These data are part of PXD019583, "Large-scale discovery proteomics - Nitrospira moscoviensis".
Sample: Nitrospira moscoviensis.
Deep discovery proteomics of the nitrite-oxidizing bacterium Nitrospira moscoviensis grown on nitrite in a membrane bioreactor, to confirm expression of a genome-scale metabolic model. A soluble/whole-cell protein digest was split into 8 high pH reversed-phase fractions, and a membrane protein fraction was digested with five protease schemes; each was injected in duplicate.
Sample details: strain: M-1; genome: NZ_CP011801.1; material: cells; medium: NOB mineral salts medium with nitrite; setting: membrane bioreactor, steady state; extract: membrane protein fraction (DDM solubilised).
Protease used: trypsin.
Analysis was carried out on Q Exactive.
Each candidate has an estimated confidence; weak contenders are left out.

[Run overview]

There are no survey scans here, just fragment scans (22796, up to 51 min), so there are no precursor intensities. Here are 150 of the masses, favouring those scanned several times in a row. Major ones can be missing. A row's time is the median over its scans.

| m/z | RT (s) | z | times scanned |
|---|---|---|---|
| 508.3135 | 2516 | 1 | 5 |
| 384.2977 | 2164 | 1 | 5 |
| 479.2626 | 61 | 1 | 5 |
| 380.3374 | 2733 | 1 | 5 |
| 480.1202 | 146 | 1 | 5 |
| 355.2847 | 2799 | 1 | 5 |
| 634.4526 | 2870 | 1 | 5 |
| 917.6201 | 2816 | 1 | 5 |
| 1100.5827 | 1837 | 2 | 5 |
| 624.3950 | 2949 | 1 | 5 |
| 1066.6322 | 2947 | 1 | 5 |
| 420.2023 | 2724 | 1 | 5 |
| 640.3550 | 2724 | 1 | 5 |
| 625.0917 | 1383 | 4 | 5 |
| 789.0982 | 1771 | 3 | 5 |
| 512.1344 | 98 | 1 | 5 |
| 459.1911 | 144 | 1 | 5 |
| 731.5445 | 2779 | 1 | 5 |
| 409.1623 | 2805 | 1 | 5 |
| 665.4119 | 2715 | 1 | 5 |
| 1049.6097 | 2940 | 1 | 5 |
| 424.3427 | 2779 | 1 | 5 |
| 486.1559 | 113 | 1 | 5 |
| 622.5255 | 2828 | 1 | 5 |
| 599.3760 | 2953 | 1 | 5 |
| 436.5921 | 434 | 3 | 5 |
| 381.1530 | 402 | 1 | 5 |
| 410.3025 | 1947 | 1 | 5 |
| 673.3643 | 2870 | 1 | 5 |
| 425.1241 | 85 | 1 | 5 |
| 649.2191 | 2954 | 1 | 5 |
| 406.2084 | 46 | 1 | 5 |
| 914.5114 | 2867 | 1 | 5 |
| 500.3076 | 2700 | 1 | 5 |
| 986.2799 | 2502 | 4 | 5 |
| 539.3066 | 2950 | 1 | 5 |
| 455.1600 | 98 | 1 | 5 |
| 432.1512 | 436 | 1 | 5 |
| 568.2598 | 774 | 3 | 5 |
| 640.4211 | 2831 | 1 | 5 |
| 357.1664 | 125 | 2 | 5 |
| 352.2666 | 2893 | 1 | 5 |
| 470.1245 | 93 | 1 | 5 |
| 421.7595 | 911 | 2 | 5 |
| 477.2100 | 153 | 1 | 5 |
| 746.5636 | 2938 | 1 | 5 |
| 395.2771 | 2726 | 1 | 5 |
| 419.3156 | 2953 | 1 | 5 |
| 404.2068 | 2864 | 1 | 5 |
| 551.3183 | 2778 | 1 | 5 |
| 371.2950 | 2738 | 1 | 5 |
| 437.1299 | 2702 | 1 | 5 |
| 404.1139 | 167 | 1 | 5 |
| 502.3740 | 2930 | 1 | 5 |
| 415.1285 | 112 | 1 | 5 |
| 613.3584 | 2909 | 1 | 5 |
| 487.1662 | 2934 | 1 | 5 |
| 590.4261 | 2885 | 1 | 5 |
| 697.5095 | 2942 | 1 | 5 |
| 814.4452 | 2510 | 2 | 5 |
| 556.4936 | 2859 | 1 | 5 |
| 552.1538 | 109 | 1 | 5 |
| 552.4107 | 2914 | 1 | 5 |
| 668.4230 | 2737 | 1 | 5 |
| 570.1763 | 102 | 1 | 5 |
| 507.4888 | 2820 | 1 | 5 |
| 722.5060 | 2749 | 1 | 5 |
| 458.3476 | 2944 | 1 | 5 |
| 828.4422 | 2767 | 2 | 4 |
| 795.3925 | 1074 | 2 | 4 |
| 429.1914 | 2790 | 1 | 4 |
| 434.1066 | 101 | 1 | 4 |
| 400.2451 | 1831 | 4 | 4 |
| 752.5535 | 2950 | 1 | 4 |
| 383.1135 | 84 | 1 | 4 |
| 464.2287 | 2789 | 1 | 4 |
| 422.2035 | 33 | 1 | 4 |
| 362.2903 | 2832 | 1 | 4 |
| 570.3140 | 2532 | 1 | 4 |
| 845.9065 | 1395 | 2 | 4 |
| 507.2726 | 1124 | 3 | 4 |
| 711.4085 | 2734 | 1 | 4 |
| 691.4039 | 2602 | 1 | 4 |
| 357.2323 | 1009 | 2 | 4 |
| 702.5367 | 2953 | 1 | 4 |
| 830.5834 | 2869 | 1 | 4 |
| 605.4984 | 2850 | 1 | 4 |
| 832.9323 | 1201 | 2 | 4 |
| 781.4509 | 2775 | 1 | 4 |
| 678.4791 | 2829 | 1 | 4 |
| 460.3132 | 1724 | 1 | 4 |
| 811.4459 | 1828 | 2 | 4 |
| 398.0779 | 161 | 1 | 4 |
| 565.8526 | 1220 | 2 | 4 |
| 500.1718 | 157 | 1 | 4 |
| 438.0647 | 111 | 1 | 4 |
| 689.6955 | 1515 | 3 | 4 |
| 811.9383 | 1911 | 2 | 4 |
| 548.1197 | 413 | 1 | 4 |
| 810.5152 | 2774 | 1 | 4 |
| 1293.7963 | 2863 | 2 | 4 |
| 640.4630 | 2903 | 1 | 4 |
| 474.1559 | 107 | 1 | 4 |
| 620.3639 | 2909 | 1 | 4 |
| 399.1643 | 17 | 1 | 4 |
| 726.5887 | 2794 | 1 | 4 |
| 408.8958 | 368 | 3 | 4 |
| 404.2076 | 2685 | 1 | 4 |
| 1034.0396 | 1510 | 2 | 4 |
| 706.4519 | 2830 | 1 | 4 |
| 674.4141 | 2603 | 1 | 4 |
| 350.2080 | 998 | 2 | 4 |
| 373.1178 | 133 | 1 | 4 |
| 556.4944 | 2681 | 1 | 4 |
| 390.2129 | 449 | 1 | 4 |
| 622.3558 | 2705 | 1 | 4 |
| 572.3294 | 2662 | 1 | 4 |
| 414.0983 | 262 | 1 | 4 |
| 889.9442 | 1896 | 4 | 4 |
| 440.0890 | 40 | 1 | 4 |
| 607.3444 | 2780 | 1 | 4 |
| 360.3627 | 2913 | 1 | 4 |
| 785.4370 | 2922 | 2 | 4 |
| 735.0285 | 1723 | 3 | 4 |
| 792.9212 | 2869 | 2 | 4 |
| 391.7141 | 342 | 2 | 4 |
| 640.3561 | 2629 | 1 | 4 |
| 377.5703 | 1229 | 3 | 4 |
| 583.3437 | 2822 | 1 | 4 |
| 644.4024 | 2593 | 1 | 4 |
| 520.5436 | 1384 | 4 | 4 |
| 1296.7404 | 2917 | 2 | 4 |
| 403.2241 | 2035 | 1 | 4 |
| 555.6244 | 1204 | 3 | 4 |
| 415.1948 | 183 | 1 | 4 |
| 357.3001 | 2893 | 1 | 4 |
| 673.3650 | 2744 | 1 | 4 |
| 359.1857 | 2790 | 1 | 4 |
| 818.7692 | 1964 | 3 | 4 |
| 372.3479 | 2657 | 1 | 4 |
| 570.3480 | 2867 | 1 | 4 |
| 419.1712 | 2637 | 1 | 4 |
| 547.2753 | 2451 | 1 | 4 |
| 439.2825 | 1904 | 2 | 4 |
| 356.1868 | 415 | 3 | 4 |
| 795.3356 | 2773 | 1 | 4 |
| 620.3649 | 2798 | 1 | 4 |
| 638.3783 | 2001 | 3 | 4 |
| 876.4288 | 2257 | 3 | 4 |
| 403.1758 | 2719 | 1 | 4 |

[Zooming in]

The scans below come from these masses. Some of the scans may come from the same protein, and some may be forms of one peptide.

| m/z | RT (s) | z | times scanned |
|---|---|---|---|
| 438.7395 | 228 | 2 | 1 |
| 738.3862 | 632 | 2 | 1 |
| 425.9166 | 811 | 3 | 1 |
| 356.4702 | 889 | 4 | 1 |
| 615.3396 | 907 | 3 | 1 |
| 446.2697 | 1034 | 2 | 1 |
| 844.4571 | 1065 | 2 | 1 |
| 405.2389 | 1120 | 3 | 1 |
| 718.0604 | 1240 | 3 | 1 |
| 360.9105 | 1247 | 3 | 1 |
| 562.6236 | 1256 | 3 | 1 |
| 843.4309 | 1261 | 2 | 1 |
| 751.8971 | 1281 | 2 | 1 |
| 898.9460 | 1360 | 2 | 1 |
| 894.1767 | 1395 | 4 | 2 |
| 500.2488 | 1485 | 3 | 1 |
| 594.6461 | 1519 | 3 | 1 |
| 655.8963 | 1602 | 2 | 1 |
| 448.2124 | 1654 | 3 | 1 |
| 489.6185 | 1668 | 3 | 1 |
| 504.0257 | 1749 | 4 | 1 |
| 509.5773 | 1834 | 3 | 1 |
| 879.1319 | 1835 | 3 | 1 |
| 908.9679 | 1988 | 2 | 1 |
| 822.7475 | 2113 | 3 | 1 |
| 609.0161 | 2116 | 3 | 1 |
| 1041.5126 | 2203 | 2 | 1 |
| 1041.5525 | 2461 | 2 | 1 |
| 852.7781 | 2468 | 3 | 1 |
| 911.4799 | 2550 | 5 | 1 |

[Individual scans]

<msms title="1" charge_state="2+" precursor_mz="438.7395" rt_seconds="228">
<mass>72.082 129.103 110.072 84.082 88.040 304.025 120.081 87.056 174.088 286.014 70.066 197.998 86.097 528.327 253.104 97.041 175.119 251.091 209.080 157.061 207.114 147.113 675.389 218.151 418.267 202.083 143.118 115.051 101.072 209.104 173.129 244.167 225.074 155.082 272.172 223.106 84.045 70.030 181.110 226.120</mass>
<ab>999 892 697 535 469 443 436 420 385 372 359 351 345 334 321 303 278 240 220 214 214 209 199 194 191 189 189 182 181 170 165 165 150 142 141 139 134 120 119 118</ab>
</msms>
Putative peptide: NSFQRPK
Confidence: 0.95
Identified fragments: 70.066: immonium P; 84.045: immonium Q-NH3; 84.082: immonium K-NH3; 87.056: a1; 101.072: immonium Q; 120.081: immonium F; 129.103: y1-H2O; 147.113: y1; 174.088: a2; 202.083: b2; 244.167: y2; 528.327: y4

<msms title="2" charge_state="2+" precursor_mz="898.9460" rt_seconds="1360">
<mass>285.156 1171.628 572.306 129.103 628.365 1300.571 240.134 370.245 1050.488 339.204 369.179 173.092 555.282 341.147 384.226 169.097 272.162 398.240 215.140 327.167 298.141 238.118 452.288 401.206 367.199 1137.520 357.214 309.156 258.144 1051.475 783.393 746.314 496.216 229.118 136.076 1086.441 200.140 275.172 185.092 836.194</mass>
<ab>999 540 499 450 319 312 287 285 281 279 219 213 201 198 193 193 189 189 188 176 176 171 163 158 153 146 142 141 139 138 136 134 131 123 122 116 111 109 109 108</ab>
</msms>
Putative peptide: IGNLVYSPSSSHPDQPV
Confidence: 0.90
Identified fragments: 136.076: immonium Y; 215.140: y2; 285.156: b3; 341.147: PDQ internal; 370.245: a4; 384.226: GNLV internal; 398.240: b4; 496.216: PSSSH internal; 555.282: y5; 1050.488: y10; 1137.520: y11

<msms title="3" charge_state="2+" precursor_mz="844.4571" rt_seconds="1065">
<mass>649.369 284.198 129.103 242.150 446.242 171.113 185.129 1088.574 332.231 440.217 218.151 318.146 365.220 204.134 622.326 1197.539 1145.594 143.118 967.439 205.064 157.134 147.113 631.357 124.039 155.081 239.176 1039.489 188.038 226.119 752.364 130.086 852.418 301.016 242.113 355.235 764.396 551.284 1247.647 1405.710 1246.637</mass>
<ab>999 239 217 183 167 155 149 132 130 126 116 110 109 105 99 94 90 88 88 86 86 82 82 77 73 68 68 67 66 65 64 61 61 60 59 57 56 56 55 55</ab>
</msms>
Putative peptide: GLIASTGPQVDPGYKGK
Confidence: 0.99
Identified fragments: 129.103: y1-H2O; 130.086: y1-NH3; 143.118: a2; 147.113: y1; 155.081: GP internal; 171.113: b2; 204.134: y2; 226.119: PQ internal; 284.198: b3; 318.146: PGY internal; 332.231: y3; 355.235: b4; 440.217: PQVD internal; 446.242: PGYK internal; 649.369: y6; 764.396: y7; 1088.574: y10; 1145.594: y11; 1246.637: y12; 1247.647: y12 isotope
Looks chimeric with: LAGM[Oxidation]TGTADTEAGEFAK, charge 2, m/z 843.39; its peaks: 185.129: b2; 218.151: y2; 242.150: b3; 365.220: y3; 551.284: y5; 967.439: y9

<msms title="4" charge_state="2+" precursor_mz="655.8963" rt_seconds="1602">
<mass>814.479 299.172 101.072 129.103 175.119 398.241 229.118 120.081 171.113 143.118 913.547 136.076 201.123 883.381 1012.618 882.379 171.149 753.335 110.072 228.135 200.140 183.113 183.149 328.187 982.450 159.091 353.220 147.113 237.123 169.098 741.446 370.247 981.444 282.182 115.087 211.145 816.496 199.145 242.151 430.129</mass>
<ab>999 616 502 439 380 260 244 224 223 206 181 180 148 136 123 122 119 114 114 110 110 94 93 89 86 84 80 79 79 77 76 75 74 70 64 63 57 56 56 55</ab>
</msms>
Putative peptide: GLQVVPAITISGR
Confidence: 0.85
Alternative assignments: none of these (0.15)
Identified fragments: 101.072: immonium Q; 143.118: a2; 169.098: PA internal; 171.113: b2; 171.149: VV-CO internal; 175.119: y1; 183.113: IS-H2O internal; 199.145: VV internal; 200.140: QV-CO internal; 201.123: IS internal; 228.135: QV internal; 242.151: LQ internal; 282.182: PAI internal; 299.172: b3; 370.247: a4; 398.241: b4; 814.479: y8; 913.547: y9; 1012.618: y10

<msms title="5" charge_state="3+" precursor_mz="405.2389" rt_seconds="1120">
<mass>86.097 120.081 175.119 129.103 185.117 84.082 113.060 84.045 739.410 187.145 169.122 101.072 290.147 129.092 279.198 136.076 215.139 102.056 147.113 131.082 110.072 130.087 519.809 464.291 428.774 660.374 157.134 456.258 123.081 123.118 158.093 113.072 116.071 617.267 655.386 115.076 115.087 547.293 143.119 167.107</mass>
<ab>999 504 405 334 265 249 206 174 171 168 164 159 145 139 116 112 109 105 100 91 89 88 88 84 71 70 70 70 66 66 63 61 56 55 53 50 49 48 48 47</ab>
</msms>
Putative peptide: ASQAALDLLRR
Confidence: 0.75
Alternative assignments: none of these (0.25)
Identified fragments: 84.045: immonium Q-NH3; 86.097: immonium L/I; 101.072: immonium Q; 131.082: a2; 158.093: y1-NH3; 175.119: y1; 279.198: y4²⁺; 428.774: y7²⁺; 464.291: y8²⁺; 519.809: y9-NH3²⁺; 655.386: y5-NH3

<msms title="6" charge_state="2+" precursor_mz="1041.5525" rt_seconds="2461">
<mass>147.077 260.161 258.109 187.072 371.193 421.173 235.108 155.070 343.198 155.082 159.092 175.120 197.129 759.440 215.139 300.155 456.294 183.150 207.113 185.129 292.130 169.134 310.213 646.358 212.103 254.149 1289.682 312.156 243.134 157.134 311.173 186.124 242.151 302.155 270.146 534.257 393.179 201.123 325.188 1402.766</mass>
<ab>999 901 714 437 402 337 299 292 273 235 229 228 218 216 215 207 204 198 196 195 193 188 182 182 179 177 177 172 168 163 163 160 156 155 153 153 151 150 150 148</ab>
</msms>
Putative peptide: GEAIKFLQTIMGIYAGEIQ
Confidence: 0.99
Identified fragments: 147.077: y1; 157.134: AI-CO internal; 185.129: AI internal; 187.072: b2; 197.129: TI-H2O internal; 207.113: YA-CO internal; 215.139: TI internal; 235.108: YA internal; 242.151: y2-H2O; 243.134: y2-NH3; 258.109: b3; 260.161: y2; 292.130: YAG internal; 300.155: GEI internal; 302.155: IMG internal; 343.198: a4; 371.193: b4; 421.173: YAGE internal; 646.358: b6; 759.440: b7

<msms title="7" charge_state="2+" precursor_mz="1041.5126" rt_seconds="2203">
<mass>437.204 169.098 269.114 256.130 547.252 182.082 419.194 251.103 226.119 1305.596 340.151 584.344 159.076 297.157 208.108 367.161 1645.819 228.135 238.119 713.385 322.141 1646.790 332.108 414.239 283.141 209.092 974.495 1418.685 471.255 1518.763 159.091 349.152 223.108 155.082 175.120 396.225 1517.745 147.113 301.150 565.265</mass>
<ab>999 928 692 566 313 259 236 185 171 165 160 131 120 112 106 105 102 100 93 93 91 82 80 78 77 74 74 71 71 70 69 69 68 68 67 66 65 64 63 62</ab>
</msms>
Putative peptide: DGKLGIENFSEDLVQPASY
Confidence: 0.99
Identified fragments: 159.076: AS internal; 169.098: PA internal; 182.082: y1; 226.119: QP internal; 228.135: VQ internal; 238.119: PAS-H2O internal; 251.103: y2-H2O; 256.130: PAS internal; 269.114: y2; 283.141: b3-H2O; 297.157: QPA internal; 301.150: b3; 322.141: y3-H2O; 332.108: SED internal; 340.151: y3; 349.152: NFS internal; 396.225: b4-H2O; 414.239: b4; 419.194: y4-H2O; 437.204: y4; 471.255: b5; 547.252: y5-H2O; 565.265: y5; 584.344: b6; 713.385: b7; 974.495: b9; 1305.596: b12; 1418.685: b13; 1517.745: b14; 1645.819: b15

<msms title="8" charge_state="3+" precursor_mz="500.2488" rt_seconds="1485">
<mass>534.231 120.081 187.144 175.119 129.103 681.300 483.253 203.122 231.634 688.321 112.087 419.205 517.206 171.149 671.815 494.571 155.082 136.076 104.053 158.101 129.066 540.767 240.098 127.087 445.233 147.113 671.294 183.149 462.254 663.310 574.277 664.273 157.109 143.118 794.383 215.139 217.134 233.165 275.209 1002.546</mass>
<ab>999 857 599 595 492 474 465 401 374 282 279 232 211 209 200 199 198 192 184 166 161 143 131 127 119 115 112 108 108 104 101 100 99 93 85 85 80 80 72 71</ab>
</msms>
Putative peptide: RFDDFLNEMRR
Confidence: 0.99
Identified fragments: 104.053: immonium M; 112.087: immonium R-NH3; 120.081: immonium F; 157.109: y1-H2O; 175.119: y1; 231.634: y3²⁺; 419.205: b3; 445.233: y3-NH3; 483.253: y7²⁺; 494.571: p-NH3³⁺; 517.206: b4-NH3; 534.231: b4; 540.767: y8²⁺; 574.277: y4-NH3; 664.273: b5-NH3; 671.815: y10²⁺; 681.300: b5; 688.321: y5-NH3; 794.383: b6

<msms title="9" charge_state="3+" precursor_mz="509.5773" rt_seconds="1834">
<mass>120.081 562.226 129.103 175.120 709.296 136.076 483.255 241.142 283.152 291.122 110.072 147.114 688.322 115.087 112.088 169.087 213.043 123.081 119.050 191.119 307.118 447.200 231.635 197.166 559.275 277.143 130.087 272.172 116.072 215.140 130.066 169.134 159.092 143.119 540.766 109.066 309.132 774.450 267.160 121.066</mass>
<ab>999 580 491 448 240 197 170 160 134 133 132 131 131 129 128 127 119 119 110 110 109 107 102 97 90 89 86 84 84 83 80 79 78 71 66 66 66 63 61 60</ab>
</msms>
Compared with scan 8, this peptide measures about 27.99 Da heavier. Recurring here: scan 8's y1, y3²⁺, y7²⁺ and y8²⁺. Moved by the same mass: that scan's b3 to 447.200, b4 to 562.226, b5 to 709.296.
Putative peptide: [Formyl]-RFDDFLNEMRR
Confidence: 0.80
Alternative assignments: none of these (0.20)
Identified fragments: 112.088: immonium R-NH3; 120.081: immonium F; 175.120: y1; 231.635: y3²⁺; 447.200: b3; 483.255: y7²⁺; 540.766: y8²⁺; 562.226: b4; 688.322: y5-NH3; 709.296: b5

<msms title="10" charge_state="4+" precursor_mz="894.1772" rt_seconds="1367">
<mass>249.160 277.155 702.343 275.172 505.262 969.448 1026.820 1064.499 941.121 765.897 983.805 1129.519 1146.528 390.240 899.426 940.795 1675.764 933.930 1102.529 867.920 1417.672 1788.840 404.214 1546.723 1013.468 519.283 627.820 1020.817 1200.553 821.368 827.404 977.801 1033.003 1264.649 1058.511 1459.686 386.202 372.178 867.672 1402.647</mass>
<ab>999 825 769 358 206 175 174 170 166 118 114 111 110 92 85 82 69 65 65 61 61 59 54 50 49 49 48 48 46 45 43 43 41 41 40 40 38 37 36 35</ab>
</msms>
Putative peptide: not identified

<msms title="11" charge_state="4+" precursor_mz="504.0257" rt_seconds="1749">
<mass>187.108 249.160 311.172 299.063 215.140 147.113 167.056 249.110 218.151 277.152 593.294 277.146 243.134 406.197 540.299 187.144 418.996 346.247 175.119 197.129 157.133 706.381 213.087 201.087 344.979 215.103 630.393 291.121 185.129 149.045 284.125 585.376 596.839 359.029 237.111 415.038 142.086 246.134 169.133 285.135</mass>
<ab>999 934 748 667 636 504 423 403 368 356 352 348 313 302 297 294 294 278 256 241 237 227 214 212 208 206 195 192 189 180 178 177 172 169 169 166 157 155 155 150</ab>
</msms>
Putative peptide: YLELAETLYRVEADKAK at M+1
Confidence: 0.90
Identified fragments: 147.113: y1; 218.151: y2; 249.160: a2; 277.152: b2; 346.247: y3; 406.197: b3; 540.299: y9²⁺; 596.839: y10²⁺

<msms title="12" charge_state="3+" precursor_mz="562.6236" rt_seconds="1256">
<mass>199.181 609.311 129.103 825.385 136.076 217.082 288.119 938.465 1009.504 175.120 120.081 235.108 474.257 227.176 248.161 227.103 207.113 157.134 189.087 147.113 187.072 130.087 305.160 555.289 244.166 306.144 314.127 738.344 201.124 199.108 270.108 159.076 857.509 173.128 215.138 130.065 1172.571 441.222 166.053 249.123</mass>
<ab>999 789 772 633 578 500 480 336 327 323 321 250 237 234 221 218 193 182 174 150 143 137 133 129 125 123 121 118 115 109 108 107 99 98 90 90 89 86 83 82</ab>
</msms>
Putative peptide: LLSEAYALSEPAHER
Confidence: 0.99
Identified fragments: 136.076: immonium Y; 173.128: LS-CO internal; 175.120: y1; 189.087: SE-CO internal; 199.108: EP-CO internal; 199.181: a2; 201.124: LS internal; 207.113: AY-CO internal; 217.082: SE internal; 227.103: EP internal; 227.176: b2; 235.108: AY internal; 270.108: SEA-H2O internal; 288.119: SEA internal; 305.160: y5²⁺; 306.144: AYA internal; 441.222: y3; 609.311: y5; 738.344: y6; 825.385: y7; 938.465: y8; 1009.504: y9; 1172.571: y10

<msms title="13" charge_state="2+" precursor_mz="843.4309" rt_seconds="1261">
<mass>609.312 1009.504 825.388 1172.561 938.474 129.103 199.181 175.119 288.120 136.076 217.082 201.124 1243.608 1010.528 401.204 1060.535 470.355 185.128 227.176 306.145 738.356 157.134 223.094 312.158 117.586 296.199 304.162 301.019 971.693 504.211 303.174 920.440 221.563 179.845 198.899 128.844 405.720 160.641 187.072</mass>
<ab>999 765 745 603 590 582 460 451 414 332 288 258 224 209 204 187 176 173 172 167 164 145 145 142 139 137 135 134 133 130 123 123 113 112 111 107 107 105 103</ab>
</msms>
Same neutral mass as scan 12, in a different charge state and at about the same time. The peaks in common include that scan's b2, y1, y5, y6, y7, y8, y9 and y10.
Putative peptide: LLSEAYALSEPAHER
Confidence: 0.99
Identified fragments: 136.076: immonium Y; 157.134: AL-CO internal; 175.119: y1; 185.128: AL internal; 199.181: a2; 201.124: LS internal; 217.082: SE internal; 227.176: b2; 288.120: SEA internal; 296.199: b3-H2O; 304.162: y2; 306.145: AYA internal; 401.204: LSEA internal; 609.312: y5; 738.356: y6; 825.388: y7; 938.474: y8; 1009.504: y9; 1172.561: y10; 1243.608: y11

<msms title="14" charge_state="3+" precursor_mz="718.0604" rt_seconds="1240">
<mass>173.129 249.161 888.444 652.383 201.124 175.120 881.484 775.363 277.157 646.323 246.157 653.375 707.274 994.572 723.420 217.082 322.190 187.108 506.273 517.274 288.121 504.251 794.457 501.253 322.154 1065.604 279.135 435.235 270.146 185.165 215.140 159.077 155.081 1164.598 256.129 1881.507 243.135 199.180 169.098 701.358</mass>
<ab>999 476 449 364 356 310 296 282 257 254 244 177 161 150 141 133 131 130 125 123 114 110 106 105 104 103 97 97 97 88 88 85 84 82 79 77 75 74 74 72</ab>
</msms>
Putative peptide: SLSEAEQTKLALSAAPSHIAK
Confidence: 0.90
Identified fragments: 173.129: a2; 201.124: b2; 256.129: APS internal; 270.146: b3-H2O; 288.121: SEA internal; 322.154: PSH internal; 322.190: HIA internal; 435.235: PSHI internal; 506.273: PSHIA internal; 652.383: y6; 723.420: y7; 794.457: y8; 881.484: y9; 994.572: y10; 1065.604: y11

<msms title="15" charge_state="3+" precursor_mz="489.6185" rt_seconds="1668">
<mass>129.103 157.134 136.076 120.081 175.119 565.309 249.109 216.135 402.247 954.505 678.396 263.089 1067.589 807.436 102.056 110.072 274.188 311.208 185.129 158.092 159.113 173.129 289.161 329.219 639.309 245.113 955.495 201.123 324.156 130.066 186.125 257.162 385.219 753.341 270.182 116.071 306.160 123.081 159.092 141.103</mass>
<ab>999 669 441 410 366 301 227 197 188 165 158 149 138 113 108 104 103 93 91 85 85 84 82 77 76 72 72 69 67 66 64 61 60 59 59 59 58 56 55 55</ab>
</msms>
Putative peptide: AISKLFELYQVR
Confidence: 0.99
Identified fragments: 102.056: immonium E; 120.081: immonium F; 136.076: immonium Y; 157.134: a2; 158.092: y1-NH3; 173.129: IS-CO internal; 175.119: y1; 185.129: b2; 201.123: IS internal; 216.135: SK internal; 257.162: y2-NH3; 274.188: y2; 311.208: ISK-H2O internal; 329.219: ISK internal; 385.219: y3-NH3; 402.247: y3; 565.309: y4; 678.396: y5; 807.436: y6; 954.505: y7; 1067.589: y8

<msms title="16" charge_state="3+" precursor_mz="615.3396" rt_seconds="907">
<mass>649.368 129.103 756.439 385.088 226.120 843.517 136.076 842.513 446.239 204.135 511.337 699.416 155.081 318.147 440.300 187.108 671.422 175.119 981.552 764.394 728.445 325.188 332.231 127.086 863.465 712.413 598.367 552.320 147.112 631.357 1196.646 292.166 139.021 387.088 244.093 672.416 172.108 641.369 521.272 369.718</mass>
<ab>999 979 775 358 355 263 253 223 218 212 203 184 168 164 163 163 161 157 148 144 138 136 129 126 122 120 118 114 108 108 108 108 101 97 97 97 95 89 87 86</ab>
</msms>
Relative to scan 3, the neutral mass is about 156.10 Da heavier. Recurring here: scan 3's y1, y2, y3, y6 and y7. Shifted by that mass: scan 3's b3 to 440.300 (b4 here), b4 to 511.337 (b5 here).
Putative peptide: RGLIASTGPQVDPGYKGK
Confidence: 0.99
Identified fragments: 127.086: GP-CO internal; 129.103: y1-H2O; 136.076: immonium Y; 147.112: y1; 155.081: GP internal; 187.108: y2-NH3; 204.135: y2; 226.120: PQ internal; 292.166: YK internal; 318.147: PGY internal; 325.188: y6²⁺; 332.231: y3; 369.718: b8-H2O²⁺; 440.300: b4; 446.239: PGYK internal; 511.337: b5; 552.320: y5; 598.367: b6; 649.368: y6; 671.422: a7; 699.416: b7; 728.445: a8; 756.439: b8; 764.394: y7; 863.465: y8; 981.552: b10

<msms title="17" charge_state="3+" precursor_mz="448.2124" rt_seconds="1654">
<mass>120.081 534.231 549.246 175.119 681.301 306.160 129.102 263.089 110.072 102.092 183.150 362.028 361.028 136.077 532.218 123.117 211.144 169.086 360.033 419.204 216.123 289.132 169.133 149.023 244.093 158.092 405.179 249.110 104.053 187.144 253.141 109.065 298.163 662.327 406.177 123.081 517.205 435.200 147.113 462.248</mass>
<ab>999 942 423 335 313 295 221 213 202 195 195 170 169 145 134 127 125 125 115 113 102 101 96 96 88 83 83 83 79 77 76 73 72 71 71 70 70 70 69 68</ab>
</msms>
Against scan 8, this peptide measures about 156.11 Da lighter. Recurring here: scan 8's b3, b4, b5 and y1.
Putative peptide: RFDDFLNEMR
Confidence: 0.99
Identified fragments: 104.053: immonium M; 120.081: immonium F; 158.092: y1-NH3; 175.119: y1; 244.093: NE internal; 289.132: y2-NH3; 306.160: y2; 419.204: b3; 435.200: y3; 517.205: b4-NH3; 532.218: y4-NH3; 534.231: b4; 549.246: y4; 662.327: y5; 681.301: b5

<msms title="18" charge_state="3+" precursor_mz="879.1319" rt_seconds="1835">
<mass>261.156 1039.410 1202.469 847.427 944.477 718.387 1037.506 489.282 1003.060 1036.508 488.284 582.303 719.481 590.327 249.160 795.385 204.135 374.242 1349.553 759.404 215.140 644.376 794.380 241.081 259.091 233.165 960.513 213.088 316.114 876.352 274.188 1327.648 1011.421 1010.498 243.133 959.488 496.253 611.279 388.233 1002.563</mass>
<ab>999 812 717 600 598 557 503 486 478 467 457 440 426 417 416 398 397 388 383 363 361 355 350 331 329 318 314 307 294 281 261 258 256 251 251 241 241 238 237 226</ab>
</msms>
Putative peptide: not identified

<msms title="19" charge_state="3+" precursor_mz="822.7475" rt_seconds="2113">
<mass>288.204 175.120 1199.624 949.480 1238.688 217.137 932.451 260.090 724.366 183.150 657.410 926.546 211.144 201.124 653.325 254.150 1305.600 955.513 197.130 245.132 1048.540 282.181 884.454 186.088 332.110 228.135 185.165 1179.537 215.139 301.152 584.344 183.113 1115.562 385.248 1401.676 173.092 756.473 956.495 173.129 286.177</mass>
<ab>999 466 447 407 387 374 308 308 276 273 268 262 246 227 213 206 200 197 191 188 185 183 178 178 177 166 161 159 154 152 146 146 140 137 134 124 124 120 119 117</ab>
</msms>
Compared with scan 7, this peptide measures about 384.21 Da heavier. Shared peaks include that scan's b3, b6 and b12. Shifted by that mass: scan 7's y2 to 653.325 (y5 here), y3 to 724.366 (y6 here), y5 to 949.480 (y8 here).
Putative peptide: DGKLGIENFSEDLVQPASYDLR
Confidence: 0.90
Identified fragments: 175.120: y1; 288.204: y2; 301.152: b3; 332.110: SED internal; 584.344: b6; 653.325: y5; 724.366: y6; 932.451: y8-NH3; 949.480: y8; 956.495: b9-H2O; 1048.540: y9; 1305.600: b12

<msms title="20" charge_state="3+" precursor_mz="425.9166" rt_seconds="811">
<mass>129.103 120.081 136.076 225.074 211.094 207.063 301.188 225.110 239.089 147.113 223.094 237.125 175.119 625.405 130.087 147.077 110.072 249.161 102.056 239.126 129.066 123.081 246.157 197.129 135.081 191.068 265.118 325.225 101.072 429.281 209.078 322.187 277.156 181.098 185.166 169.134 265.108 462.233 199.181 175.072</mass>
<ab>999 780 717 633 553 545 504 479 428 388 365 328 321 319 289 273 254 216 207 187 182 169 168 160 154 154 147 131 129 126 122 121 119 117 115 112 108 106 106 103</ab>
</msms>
Putative peptide: SSTYIVPVKPGK
Confidence: 0.90
Identified fragments: 129.103: y1-H2O; 130.087: y1-NH3; 136.076: immonium Y; 147.077: a2; 147.113: y1; 175.072: b2; 301.188: y3; 325.225: PVK internal; 429.281: y4; 625.405: y6

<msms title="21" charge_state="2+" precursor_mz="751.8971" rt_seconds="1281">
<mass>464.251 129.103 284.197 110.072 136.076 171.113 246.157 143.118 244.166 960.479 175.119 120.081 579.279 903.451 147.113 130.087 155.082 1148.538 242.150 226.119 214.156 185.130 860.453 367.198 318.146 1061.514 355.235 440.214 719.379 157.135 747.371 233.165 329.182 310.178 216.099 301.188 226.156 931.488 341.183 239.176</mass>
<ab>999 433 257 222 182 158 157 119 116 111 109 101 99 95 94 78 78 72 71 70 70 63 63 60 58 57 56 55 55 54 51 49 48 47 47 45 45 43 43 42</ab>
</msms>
Relative to scan 3, the neutral mass is about 185.12 Da lighter. Shared peaks include scan 3's b2, b3, b4 and y1. Shifted by that mass: that scan's y6 to 464.251 (y4 here), y7 to 579.279 (y5 here), y10 to 903.451 (y8 here), y11 to 960.479 (y9 here).
Putative peptide: GLIASTGPQVDPGYK
Confidence: 0.99
Identified fragments: 129.103: y1-H2O; 130.087: y1-NH3; 136.076: immonium Y; 143.118: a2; 147.113: y1; 155.082: GP internal; 157.135: IA-CO internal; 171.113: b2; 185.130: IA internal; 226.119: PQ internal; 284.197: b3; 310.178: y2; 318.146: PGY internal; 355.235: b4; 367.198: y3; 440.214: PQVD internal; 464.251: y4; 579.279: y5; 903.451: y8; 960.479: y9

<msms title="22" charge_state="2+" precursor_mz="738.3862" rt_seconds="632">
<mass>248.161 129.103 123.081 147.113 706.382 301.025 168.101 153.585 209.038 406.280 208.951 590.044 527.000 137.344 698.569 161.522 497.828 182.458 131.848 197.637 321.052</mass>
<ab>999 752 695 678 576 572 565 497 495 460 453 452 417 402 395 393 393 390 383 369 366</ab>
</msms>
Putative peptide: KEAEAQRVEWTK at M+1
Confidence: 0.35
Alternative assignments: none of these (0.65)
Identified fragments: 129.103: y1-H2O; 147.113: y1; 248.161: y2

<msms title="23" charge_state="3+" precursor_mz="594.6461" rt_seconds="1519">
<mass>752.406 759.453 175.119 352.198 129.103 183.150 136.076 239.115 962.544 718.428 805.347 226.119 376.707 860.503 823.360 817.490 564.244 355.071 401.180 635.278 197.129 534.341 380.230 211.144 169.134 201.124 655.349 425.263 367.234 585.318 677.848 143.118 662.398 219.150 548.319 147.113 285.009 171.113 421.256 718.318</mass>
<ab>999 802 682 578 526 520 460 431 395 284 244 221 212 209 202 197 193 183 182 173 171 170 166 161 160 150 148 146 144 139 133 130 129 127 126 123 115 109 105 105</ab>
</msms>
Putative peptide: REDYATSVTPQLFVR
Confidence: 0.99
Identified fragments: 136.076: immonium Y; 175.119: y1; 380.230: y6²⁺; 401.180: b3; 421.256: y3; 534.341: y4; 564.244: b4; 635.278: b5; 662.398: y5; 718.318: b6-H2O; 759.453: y6; 805.347: b7-H2O; 823.360: b7; 860.503: y7
Looks chimeric with: THLPVIGVPIPTEHLR, charge 3, m/z 593.68; its peaks: 239.115: b2; 352.198: b3; 425.263: y3; 548.319: b5; 655.349: y5; 718.428: b7; 752.406: y6; 817.490: b8; 962.544: y8

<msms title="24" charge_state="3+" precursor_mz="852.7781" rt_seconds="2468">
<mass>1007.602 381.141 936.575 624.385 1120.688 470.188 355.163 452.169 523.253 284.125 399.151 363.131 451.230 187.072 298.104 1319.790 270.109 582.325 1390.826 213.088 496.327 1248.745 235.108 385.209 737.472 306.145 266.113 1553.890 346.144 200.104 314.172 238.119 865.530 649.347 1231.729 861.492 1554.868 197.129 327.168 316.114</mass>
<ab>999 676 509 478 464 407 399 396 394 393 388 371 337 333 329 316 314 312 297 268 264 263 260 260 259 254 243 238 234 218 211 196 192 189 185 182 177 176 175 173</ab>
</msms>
Putative peptide: EGETAMDVVAYAAQIAAQLGAHVIK
Confidence: 0.99
Identified fragments: 187.072: b2; 200.104: AQ internal; 235.108: AY internal; 298.104: b3-H2O; 306.145: AYA internal; 314.172: DVV internal; 316.114: b3; 346.144: MDV internal; 385.209: DVVA internal; 399.151: b4-H2O; 470.188: b5-H2O; 496.327: y4; 624.385: y6; 737.472: y7; 865.530: y8; 936.575: y9; 1007.602: y10; 1120.688: y11; 1231.729: y12-NH3; 1248.745: y12; 1319.790: y13; 1390.826: y14; 1553.890: y15

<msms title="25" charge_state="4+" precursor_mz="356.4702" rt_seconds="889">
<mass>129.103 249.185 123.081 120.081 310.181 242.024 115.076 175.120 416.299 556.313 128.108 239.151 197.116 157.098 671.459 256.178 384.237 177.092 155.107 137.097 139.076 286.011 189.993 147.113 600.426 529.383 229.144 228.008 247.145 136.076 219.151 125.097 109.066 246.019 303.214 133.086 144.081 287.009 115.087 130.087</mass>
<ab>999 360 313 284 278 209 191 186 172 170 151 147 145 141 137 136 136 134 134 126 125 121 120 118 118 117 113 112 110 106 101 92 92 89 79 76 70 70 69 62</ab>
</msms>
Putative peptide: VRQPDGVAAIIKR
Confidence: 0.99
Identified fragments: 175.120: y1; 239.151: b2-NH3; 256.178: b2; 303.214: y2; 384.237: b3; 416.299: y3; 529.383: y4; 600.426: y5; 671.459: y6

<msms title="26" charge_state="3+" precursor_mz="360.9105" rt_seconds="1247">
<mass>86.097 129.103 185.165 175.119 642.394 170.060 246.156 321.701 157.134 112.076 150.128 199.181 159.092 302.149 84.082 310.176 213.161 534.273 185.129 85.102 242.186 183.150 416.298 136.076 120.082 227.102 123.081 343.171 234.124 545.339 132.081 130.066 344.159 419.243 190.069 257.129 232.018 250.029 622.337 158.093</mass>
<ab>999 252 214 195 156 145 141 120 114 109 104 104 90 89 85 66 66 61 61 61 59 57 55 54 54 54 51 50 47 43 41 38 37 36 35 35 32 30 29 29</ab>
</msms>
Putative peptide: LVILPEIKR
Confidence: 0.99
Identified fragments: 84.082: immonium K-NH3; 86.097: immonium L/I; 158.093: y1-NH3; 175.119: y1; 185.165: a2; 213.161: b2; 227.102: PE internal; 242.186: IK internal; 321.701: y5²⁺; 416.298: y3; 545.339: y4; 642.394: y5

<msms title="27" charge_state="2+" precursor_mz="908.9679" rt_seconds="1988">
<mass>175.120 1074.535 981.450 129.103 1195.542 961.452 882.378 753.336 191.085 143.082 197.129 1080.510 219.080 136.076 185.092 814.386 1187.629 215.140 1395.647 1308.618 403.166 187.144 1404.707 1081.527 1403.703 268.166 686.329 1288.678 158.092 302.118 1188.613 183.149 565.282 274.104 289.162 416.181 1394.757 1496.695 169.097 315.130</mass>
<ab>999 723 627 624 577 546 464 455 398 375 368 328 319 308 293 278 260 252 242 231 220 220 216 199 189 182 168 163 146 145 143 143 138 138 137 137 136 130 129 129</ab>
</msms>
Putative peptide: LTAQDTILFQYAYNR
Confidence: 0.99
Identified fragments: 136.076: immonium Y; 158.092: y1-NH3; 175.120: y1; 187.144: a2; 197.129: b2-H2O; 215.140: b2; 268.166: b3-H2O; 289.162: y2; 315.130: AQD internal; 416.181: TAQD internal; 686.329: y5; 814.386: y6; 961.452: y7; 1074.535: y8; 1187.629: y9; 1288.678: y10; 1403.703: y11; 1404.707: y11 isotope
Looks chimeric with: SMTTSLDVVEGMQFDR, charge 2, m/z 908.42; its peaks: 219.080: b2; 753.336: y6; 882.378: y7; 981.450: y8; 1195.542: y10

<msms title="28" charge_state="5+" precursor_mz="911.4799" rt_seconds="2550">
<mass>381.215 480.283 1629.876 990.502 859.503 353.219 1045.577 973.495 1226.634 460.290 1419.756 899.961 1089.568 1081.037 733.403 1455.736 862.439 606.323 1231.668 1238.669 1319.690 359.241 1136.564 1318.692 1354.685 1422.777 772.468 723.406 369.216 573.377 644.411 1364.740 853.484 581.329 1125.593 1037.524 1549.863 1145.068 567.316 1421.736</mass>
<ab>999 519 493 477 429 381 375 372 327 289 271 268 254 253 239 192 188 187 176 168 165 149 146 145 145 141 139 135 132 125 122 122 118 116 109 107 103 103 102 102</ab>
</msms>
Putative peptide: AIGPEILEDLVRLEGVNLAQMQSQFTELTQHVQEWTSLAR at M+3
Confidence: 0.85
Alternative assignments: none of these (0.15)
Identified fragments: 359.241: y3; 581.329: b6; 733.403: y6; 862.439: y7; 899.961: y15²⁺; 973.495: y16²⁺; 990.502: y8; 1037.524: y17²⁺; 1081.037: y18²⁺; 1089.568: y9; 1136.564: y19-NH3²⁺; 1145.068: y19²⁺; 1226.634: y10; 1354.685: y11; 1455.736: y12

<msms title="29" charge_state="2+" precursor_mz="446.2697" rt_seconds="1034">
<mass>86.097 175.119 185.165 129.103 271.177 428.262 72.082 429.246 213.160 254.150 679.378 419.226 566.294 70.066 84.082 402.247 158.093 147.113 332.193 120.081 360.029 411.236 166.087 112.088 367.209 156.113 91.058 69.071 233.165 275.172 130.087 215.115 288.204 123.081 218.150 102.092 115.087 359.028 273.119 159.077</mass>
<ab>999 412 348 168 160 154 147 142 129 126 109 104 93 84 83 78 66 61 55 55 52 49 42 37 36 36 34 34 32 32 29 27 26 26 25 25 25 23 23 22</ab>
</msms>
Putative peptide: IVIFSGGAK
Confidence: 0.99
Identified fragments: 72.082: immonium V; 84.082: immonium K-NH3; 86.097: immonium L/I; 120.081: immonium F; 129.103: y1-H2O; 130.087: y1-NH3; 147.113: y1; 185.165: a2; 213.160: b2; 218.150: y2; 273.119: SGGA internal; 275.172: y3; 332.193: y4; 419.226: y5; 566.294: y6; 679.378: y7

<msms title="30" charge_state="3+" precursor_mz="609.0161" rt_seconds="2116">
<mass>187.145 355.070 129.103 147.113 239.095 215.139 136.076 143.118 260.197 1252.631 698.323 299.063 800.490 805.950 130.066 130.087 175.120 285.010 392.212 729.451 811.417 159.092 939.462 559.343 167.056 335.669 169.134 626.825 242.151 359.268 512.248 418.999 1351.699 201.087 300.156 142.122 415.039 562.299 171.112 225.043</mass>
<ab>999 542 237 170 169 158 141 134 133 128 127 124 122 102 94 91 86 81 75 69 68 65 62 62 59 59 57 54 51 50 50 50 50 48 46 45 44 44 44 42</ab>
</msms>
Putative peptide: TLPEREWIAGLAEVIK
Confidence: 0.90
Identified fragments: 129.103: y1-H2O; 130.087: y1-NH3; 143.118: GL-CO internal; 147.113: y1; 159.092: immonium W; 171.112: GL internal; 187.145: a2; 201.087: AE internal; 215.139: b2; 242.151: IAG internal; 260.197: y2; 300.156: AEV internal; 359.268: y3; 512.248: PERE internal; 559.343: y5; 698.323: PEREW internal; 729.451: y7; 800.490: y8; 805.950: y14²⁺

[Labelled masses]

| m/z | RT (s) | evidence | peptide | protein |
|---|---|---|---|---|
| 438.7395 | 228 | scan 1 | NSFQRPK | fbaB |
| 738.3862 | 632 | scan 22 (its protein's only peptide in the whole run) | KEAEAQRVEWTK at M+1 (only a guess) | Histidine kinase (A0A0K2GDE2), if the peptide is right (rests on one peptide) |
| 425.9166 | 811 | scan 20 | SSTYIVPVKPGK | Uncharacterized protein (A0A0K2GCW2) |
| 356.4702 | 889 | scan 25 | VRQPDGVAAIIKR | aroB |
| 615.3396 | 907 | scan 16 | RGLIASTGPQVDPGYKGK | Putative dCTP deaminase (A0A0K2GHR9) |
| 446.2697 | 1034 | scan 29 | IVIFSGGAK | fbaB |
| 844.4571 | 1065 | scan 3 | GLIASTGPQVDPGYKGK | Putative dCTP deaminase (A0A0K2GHR9) |
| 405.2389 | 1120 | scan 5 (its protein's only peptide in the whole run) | ASQAALDLLRR (uncertain) | cinA, if the peptide is right (rests on one peptide) |
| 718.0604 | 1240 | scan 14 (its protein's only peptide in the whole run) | SLSEAEQTKLALSAAPSHIAK | Lipoprotein (A0A0K2GBS1) (rests on one peptide) |
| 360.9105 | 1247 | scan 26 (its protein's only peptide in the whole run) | LVILPEIKR | Transglycosylase SLT domain-containing protein (A0A0K2G7B5) (rests on one peptide) |
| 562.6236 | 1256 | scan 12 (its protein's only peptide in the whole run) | LLSEAYALSEPAHER | Uncharacterized protein (A0A0K2G8E1) (rests on one peptide) |
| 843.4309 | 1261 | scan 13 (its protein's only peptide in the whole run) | LLSEAYALSEPAHER | Uncharacterized protein (A0A0K2G8E1) (rests on one peptide) |
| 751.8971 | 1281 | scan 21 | GLIASTGPQVDPGYK | Putative dCTP deaminase (A0A0K2GHR9) |
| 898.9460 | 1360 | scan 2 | IGNLVYSPSSSHPDQPV | Putative dCTP deaminase (A0A0K2GHR9) |
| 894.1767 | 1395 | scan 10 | unlabelled | - |
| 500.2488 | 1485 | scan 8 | RFDDFLNEMRR | Putative dCTP deaminase (A0A0K2GHR9) |
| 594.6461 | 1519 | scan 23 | REDYATSVTPQLFVR | Porin (A0A0K2GFS7) |
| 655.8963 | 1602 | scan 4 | GLQVVPAITISGR | Porin (A0A0K2GFS7) |
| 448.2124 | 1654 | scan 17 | RFDDFLNEMR | Putative dCTP deaminase (A0A0K2GHR9) |
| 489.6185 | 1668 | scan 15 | AISKLFELYQVR | Uncharacterized protein (A0A0K2GCW2) |
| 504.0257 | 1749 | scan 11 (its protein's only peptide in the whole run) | YLELAETLYRVEADKAK at M+1 | HTH HARE-type domain-containing protein (A0A0K2G697) (rests on one peptide) |
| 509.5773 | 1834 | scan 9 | [Formyl]-RFDDFLNEMRR (uncertain) | Putative dCTP deaminase (A0A0K2GHR9), if the peptide is right |
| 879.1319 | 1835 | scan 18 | unlabelled | - |
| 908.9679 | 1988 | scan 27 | LTAQDTILFQYAYNR | Porin (A0A0K2GFS7) |
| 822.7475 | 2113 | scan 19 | DGKLGIENFSEDLVQPASYDLR | Putative dCTP deaminase (A0A0K2GHR9) |
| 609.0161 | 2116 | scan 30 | TLPEREWIAGLAEVIK | aroB |
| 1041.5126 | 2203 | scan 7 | DGKLGIENFSEDLVQPASY | Putative dCTP deaminase (A0A0K2GHR9) |
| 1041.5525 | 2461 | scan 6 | GEAIKFLQTIMGIYAGEIQ | fbaB |
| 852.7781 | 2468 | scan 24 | EGETAMDVVAYAAQIAAQLGAHVIK | fbaB |
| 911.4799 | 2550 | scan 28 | AIGPEILEDLVRLEGVNLAQMQSQFTELTQHVQEWTSLAR at M+3 | Putative dCTP deaminase (A0A0K2GHR9) |

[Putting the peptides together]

- Scans 1, 6, 24 and 29: 4 peptides of fructose-bisphosphate aldolase (fbaB, A0A0K2GFX6). These scans cover residues 180-204, 248-256 and 282-307 of its 307 residues.
- Scans 2, 3, 7, 8, 16, 17, 19, 21 and 28: 9 peptides of Putative dCTP deaminase (NITMOv2_3786, A0A0K2GHR9). These scans cover residues 14-52, 96-113 and 159-209 of its 304 residues. Scan 9 may belong here too.
- Scans 4, 23 and 27: 3 peptides of Porin (NITMOv2_3414, A0A0K2GFS7). These scans cover residues 91-103, 119-133 and 293-307 of its 491 residues.
- Scans 15 and 20: 2 peptides of Uncharacterized protein (NITMOv2_2386, A0A0K2GCW2). These scans cover residues 31-42 and 55-66 of its 104 residues.
- Scans 25 and 30: 2 peptides of 3-dehydroquinate synthase (aroB, A0A0K2G9M9). These scans cover residues 176-191 and 213-225 of its 376 residues.